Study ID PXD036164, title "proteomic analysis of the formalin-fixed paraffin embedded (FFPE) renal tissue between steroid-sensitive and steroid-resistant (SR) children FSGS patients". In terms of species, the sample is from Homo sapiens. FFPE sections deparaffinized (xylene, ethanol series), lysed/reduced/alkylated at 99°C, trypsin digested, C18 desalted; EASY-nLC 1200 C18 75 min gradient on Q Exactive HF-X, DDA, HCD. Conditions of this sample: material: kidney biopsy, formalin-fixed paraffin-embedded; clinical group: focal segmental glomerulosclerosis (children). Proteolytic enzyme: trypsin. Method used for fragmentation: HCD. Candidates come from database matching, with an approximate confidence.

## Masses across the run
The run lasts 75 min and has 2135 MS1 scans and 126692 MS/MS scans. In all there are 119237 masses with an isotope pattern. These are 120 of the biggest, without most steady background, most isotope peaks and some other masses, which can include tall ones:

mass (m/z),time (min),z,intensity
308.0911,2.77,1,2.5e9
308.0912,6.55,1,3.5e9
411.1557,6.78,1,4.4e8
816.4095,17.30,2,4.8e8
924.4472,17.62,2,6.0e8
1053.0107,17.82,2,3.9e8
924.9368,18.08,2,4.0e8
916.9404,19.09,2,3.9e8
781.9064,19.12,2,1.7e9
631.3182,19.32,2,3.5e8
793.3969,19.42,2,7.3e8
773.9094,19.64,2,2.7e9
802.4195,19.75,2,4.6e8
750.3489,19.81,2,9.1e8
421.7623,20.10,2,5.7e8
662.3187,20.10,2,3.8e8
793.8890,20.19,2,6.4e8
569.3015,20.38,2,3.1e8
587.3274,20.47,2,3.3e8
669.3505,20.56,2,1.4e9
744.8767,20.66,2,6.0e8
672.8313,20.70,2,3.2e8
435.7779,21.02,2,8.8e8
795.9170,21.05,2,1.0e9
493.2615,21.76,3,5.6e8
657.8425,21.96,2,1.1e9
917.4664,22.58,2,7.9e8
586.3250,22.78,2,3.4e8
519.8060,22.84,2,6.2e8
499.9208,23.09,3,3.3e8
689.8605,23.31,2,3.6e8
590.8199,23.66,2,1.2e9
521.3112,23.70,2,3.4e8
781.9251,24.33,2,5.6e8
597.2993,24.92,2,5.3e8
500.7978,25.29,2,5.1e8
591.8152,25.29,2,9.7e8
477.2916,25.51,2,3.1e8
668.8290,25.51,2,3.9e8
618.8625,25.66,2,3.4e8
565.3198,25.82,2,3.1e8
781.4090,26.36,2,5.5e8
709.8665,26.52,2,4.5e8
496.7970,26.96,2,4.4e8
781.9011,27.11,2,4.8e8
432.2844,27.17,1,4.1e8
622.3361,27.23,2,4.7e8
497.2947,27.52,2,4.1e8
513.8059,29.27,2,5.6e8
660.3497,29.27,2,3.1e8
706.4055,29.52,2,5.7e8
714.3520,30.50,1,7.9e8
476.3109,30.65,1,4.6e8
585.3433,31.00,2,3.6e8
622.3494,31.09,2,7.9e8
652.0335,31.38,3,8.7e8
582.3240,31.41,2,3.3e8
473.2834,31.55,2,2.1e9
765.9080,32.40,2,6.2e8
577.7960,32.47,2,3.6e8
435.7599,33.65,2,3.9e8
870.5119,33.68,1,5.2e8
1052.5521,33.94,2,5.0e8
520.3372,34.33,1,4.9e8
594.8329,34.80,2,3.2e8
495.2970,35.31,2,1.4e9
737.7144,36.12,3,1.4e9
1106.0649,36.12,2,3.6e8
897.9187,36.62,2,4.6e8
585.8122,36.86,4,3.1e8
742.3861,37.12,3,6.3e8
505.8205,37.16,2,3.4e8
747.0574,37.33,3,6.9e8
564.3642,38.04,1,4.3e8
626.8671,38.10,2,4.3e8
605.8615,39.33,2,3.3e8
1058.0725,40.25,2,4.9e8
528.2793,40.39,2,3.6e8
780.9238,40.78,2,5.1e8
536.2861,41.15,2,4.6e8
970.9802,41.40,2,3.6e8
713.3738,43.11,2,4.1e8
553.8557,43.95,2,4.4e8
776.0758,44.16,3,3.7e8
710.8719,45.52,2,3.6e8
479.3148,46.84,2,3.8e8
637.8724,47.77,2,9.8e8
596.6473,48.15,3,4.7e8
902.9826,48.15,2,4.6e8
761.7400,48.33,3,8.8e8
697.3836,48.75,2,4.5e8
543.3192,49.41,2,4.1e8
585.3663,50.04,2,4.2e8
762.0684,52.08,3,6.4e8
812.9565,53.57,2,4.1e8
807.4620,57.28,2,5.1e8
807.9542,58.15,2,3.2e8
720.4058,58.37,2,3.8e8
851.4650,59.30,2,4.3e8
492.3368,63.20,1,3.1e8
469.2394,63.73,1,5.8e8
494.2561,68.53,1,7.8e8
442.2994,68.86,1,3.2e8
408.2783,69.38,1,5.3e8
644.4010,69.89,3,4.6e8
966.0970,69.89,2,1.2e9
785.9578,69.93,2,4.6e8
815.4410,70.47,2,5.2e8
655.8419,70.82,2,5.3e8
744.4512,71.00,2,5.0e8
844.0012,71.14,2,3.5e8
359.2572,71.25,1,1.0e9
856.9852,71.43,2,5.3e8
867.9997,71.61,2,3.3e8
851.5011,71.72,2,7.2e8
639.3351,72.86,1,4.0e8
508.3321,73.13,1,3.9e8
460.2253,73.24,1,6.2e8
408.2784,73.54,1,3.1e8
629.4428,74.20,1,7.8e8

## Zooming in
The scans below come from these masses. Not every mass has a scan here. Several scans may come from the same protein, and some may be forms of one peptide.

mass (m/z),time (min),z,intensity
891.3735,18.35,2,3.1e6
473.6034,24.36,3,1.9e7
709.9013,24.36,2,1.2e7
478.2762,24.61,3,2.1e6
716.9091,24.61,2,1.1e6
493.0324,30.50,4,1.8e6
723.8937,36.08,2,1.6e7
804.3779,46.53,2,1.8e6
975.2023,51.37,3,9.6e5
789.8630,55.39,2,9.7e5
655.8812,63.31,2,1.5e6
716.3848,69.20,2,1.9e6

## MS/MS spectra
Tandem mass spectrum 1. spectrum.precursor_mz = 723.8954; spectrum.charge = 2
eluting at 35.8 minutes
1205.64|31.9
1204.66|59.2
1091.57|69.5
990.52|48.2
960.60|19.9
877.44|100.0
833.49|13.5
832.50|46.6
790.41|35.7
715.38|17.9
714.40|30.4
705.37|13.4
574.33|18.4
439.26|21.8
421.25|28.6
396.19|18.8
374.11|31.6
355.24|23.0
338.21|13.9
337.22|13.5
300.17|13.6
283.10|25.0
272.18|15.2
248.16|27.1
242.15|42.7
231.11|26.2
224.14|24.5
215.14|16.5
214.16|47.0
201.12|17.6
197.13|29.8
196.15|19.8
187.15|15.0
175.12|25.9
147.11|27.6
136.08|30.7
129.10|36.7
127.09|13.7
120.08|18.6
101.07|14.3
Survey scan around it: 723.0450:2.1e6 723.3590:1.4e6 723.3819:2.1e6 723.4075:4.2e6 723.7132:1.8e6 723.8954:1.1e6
Top hit: (fo)-GQC(cam)IKPLFGAVTK
Match probability: 0.40
From: Fibrillin-1 (FBN1, P35555), if the peptide is right
Peak annotations: 147.11 y1+; 248.16 y2+; 832.50 y8+; 960.60 y9+; 374.11 b3+; 129.10 y1-H2O+; 715.38 parent-NH3++; 101.07 imm(Q); 120.08 imm(F)

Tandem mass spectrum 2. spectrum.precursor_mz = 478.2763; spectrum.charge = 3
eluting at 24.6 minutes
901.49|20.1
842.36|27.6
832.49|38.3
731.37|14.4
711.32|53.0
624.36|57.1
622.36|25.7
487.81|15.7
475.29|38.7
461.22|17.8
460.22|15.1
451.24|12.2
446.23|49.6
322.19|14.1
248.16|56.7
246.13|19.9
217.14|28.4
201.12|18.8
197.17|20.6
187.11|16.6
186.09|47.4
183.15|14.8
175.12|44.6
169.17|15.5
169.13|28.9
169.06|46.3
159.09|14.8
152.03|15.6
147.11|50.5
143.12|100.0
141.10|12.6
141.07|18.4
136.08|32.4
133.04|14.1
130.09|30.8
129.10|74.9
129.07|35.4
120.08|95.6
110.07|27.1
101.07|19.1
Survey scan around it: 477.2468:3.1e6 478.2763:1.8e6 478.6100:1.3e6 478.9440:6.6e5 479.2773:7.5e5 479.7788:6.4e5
Top hit: GQC(cam)IK(me)PLFGAVTK
Match probability: 0.90
From: Fibrillin-1 (FBN1, P35555)
Peak annotations: 147.11 y1+; 248.16 y2+; 475.29 y5+; 622.36 y6+; 832.49 y8+; 487.81 y9++; 624.36 y11++; 186.09 b2+; 129.10 y1-H2O+; 130.09 y1-NH3+; 201.12 y4-NH3++; 169.06 b2-NH3+; 129.07 int. GA; 101.07 imm(Q); 120.08 imm(F); 133.04 imm(C(cam))

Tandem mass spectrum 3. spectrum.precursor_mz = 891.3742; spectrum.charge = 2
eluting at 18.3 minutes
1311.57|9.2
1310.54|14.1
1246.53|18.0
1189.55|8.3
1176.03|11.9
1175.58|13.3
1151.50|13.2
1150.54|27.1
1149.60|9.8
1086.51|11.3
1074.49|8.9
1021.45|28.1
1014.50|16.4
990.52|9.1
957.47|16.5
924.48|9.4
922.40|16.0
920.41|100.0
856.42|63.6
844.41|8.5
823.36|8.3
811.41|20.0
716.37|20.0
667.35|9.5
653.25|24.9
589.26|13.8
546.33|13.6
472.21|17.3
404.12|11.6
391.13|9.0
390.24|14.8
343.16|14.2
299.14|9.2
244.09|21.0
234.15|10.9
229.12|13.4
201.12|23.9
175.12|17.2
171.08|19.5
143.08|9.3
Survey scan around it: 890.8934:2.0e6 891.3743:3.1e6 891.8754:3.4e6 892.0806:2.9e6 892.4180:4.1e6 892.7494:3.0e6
Top hit: DINEC(cam)ETPGIC(cam)M(ox)NGR
Match probability: 0.99
From: Fibrillin-1 (FBN1, P35555)
Peak annotations: 175.12 y1+; 653.25 y5+; 823.36 y7+; 920.41 y8+; 1021.45 y9+; 1310.54 y11+; 229.12 b2+; 343.16 b3+; 472.21 b4+; 589.26 y5-CH4SO+; 856.42 y8-CH4SO+; 957.47 y9-CH4SO+; 1086.51 y10-CH4SO+; 1246.53 y11-CH4SO+; 201.12 a2+

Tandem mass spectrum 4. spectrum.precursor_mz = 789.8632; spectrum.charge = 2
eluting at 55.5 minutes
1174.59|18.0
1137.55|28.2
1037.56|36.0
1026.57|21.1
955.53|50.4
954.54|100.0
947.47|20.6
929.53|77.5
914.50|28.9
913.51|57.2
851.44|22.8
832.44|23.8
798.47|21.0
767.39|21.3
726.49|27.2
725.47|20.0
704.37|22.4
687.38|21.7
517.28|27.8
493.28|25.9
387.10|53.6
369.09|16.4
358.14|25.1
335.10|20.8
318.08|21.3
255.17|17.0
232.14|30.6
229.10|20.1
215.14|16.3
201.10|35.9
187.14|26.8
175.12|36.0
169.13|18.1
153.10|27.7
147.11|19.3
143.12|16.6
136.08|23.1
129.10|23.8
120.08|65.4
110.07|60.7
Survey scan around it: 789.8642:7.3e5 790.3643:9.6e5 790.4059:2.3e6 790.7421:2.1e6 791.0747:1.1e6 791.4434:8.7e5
Top hit: (fo)-C(cam)EC(cam)FPGLAVGLDGR
Match probability: 0.35
From: Fibrillin-1 (FBN1, P35555), if the peptide is right
Peak annotations: 175.12 y1+; 232.14 y2+; 517.28 y5+; 687.38 y7+; 954.54 y10+; 318.08 b2+; 120.08 imm(F)

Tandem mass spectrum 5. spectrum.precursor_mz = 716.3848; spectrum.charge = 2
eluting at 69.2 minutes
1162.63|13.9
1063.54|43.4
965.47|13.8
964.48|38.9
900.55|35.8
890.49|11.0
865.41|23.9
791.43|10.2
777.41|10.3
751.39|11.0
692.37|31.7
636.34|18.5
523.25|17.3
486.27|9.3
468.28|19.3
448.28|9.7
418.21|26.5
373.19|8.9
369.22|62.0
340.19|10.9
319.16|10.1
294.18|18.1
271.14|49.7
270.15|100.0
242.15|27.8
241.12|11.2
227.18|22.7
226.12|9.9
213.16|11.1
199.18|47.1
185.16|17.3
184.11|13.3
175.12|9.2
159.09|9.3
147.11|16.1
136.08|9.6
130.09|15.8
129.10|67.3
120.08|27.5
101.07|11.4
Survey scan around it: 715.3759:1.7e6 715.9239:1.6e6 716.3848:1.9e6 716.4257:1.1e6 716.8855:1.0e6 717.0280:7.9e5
Top hit: (fo)-GALVVVNDLGGDFK
Match probability: 0.85
From: Peroxisomal multifunctional enzyme type 2 (HSD17B4, P51659)
Peak annotations: 147.11 y1+; 294.18 y2+; 523.25 y5+; 636.34 y6+; 865.41 y8+; 964.48 y9+; 1063.54 y10+; 270.15 b3+; 369.22 b4+; 468.28 b5+; 129.10 y1-H2O+; 130.09 y1-NH3+; 242.15 a3+; 185.16 int. LV-CO; 213.16 int. LV; 120.08 imm(F)

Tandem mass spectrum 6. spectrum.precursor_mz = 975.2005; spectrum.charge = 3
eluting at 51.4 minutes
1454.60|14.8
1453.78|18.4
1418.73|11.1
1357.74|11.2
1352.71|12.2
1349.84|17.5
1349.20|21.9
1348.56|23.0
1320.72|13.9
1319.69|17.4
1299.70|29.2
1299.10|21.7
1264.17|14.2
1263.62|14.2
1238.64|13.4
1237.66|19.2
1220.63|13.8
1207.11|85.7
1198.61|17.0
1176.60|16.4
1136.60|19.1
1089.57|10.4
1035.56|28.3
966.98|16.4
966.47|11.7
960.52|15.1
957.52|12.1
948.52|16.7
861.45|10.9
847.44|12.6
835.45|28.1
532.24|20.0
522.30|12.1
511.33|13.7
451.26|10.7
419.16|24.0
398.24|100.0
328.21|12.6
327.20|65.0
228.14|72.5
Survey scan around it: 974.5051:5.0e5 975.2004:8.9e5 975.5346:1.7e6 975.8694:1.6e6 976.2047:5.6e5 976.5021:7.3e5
Top hit: (cam)-VAVAIPNRPPDAVLTDTTSLNQAALYR
Match probability: 0.40
From: Peroxisomal multifunctional enzyme type 2 (HSD17B4, P51659), if the peptide is right
Peak annotations: 451.26 y3+; 522.30 y4+; 835.45 y7+; 948.52 y8+; 1035.56 y9+; 1136.60 y10+; 1237.66 y11+; 1207.11 y22++; 228.14 b2+; 327.20 b3+; 398.24 b4+; 511.33 b5+; 1357.74 b13+; 1220.63 y11-NH3+; 1198.61 y22-NH3++

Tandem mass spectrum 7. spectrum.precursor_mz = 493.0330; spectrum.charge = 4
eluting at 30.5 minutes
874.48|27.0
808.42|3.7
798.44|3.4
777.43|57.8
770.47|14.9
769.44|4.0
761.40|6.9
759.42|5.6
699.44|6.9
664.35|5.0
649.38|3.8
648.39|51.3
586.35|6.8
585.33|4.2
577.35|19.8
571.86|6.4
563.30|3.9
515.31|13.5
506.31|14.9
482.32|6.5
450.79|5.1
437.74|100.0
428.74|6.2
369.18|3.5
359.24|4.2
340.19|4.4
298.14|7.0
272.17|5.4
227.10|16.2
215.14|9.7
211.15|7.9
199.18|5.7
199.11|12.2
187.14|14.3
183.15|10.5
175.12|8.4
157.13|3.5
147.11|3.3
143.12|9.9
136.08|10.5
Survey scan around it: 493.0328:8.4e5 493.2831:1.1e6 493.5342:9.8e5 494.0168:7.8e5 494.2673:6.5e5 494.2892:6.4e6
Top hit: VLHGEQYLELYK(me)PLPR
Match probability: 0.35
From: Peroxisomal multifunctional enzyme type 2 (HSD17B4, P51659), if the peptide is right
Peak annotations: 175.12 y1+; 272.17 y2+; 482.32 y4+; 450.79 y7++; 515.31 y8++; 571.86 y9++; 664.35 b6+; 770.47 y6-NH3+; 506.31 y8-H2O++; 136.08 imm(Y)

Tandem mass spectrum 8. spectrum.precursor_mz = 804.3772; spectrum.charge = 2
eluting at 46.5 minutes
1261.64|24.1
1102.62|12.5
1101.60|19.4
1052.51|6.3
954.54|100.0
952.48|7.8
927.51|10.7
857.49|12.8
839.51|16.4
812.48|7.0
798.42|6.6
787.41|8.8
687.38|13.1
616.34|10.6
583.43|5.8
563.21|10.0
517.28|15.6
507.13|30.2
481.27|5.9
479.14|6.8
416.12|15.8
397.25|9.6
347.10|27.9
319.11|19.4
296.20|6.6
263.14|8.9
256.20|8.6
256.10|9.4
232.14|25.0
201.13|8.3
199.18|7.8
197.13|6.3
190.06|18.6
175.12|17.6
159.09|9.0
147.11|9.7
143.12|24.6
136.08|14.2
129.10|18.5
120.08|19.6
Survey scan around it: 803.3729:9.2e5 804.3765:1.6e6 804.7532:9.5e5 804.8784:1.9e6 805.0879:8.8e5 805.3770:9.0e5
Top hit: (cam)-C(cam)EC(cam)FPGLAVGLDGR
Match probability: 0.70
From: Fibrillin-1 (FBN1, P35555), if the peptide is right
Peak annotations: 175.12 y1+; 232.14 y2+; 517.28 y5+; 616.34 y6+; 687.38 y7+; 857.49 y9+; 954.54 y10+; 1101.60 y11+; 1261.64 y12+; 347.10 b2+; 507.13 b3+; 190.06 a1+; 319.11 a2+; 479.14 a3+; 120.08 imm(F)

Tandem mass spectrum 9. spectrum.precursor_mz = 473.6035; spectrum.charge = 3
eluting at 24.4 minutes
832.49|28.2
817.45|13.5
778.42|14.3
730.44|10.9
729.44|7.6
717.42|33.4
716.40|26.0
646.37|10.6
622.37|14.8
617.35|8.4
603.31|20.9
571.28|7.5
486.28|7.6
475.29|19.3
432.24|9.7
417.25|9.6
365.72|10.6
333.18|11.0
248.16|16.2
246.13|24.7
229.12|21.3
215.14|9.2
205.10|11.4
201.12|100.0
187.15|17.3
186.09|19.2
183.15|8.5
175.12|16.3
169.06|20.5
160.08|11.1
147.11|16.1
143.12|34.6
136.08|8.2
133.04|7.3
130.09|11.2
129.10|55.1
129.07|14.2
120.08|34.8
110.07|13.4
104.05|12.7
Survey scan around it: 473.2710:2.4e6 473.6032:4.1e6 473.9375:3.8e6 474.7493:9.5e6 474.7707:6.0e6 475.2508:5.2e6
Against scan 2, this peptide measures about 14.02 Da lighter. The peaks in common include that scan's b2+, y1+, y2+, y5+, y6+ and y8+. Moved by the same mass, divided by the ion's charge: that scan's y11++ to 617.35.
Top hit: GQC(cam)IKPLFGAVTK
Match probability: 0.99
From: Fibrillin-1 (FBN1, P35555)
Peak annotations: 147.11 y1+; 248.16 y2+; 475.29 y5+; 622.37 y6+; 832.49 y8+; 617.35 y11++; 186.09 b2+; 129.10 y1-H2O+; 130.09 y1-NH3+; 201.12 y4-NH3++; 717.42 y7-H2O+; 169.06 b2-NH3+; 120.08 imm(F); 133.04 imm(C(cam))

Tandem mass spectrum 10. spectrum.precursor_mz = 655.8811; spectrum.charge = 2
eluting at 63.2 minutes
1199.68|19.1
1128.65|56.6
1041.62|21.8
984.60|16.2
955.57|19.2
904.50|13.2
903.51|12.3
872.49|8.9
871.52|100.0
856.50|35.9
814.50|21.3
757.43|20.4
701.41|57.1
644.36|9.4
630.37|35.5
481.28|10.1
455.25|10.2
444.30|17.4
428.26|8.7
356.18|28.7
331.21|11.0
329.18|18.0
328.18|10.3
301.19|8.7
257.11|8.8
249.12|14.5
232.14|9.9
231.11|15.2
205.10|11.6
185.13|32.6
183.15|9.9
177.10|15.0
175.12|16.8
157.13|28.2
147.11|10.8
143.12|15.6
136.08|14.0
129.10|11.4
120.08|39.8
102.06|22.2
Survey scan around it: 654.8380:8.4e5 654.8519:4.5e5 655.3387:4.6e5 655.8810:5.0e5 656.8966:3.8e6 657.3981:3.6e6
Top hit: (fo)-IDVVVNNAGILR
Match probability: 0.35
From: Peroxisomal multifunctional enzyme type 2 (HSD17B4, P51659), if the peptide is right
Peak annotations: 175.12 y1+; 757.43 y7+; 856.50 y8+; 955.57 y9+; 257.11 b2+; 356.18 b3+; 455.25 b4+; 328.18 a3+

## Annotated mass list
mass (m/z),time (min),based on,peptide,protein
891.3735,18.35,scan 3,DINEC(cam)ETPGIC(cam)M(ox)NGR,FBN1
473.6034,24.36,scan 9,GQC(cam)IKPLFGAVTK,FBN1
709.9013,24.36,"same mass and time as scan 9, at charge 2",GQC(cam)IKPLFGAVTK,FBN1
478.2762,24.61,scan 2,GQC(cam)IK(me)PLFGAVTK,FBN1
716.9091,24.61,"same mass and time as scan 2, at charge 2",GQC(cam)IK(me)PLFGAVTK,FBN1
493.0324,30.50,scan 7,VLHGEQYLELYK(me)PLPR (only a guess),"HSD17B4, if the peptide is right"
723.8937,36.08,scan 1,(fo)-GQC(cam)IKPLFGAVTK (only a guess),"FBN1, if the peptide is right"
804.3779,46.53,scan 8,(cam)-C(cam)EC(cam)FPGLAVGLDGR (uncertain),"FBN1, if the peptide is right"
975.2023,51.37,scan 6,(cam)-VAVAIPNRPPDAVLTDTTSLNQAALYR (only a guess),"HSD17B4, if the peptide is right"
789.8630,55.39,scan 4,(fo)-C(cam)EC(cam)FPGLAVGLDGR (only a guess),"FBN1, if the peptide is right"
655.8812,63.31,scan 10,(fo)-IDVVVNNAGILR (only a guess),"HSD17B4, if the peptide is right"
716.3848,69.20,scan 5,(fo)-GALVVVNDLGGDFK,HSD17B4

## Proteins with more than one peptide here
- Scans 2, 3 and 9: 2 peptides of Fibrillin-1 (FBN1, P35555). These scans cover residues 613-627 and 668-680 of its 2871 residues. Scans 1, 4 and 8 may belong here too.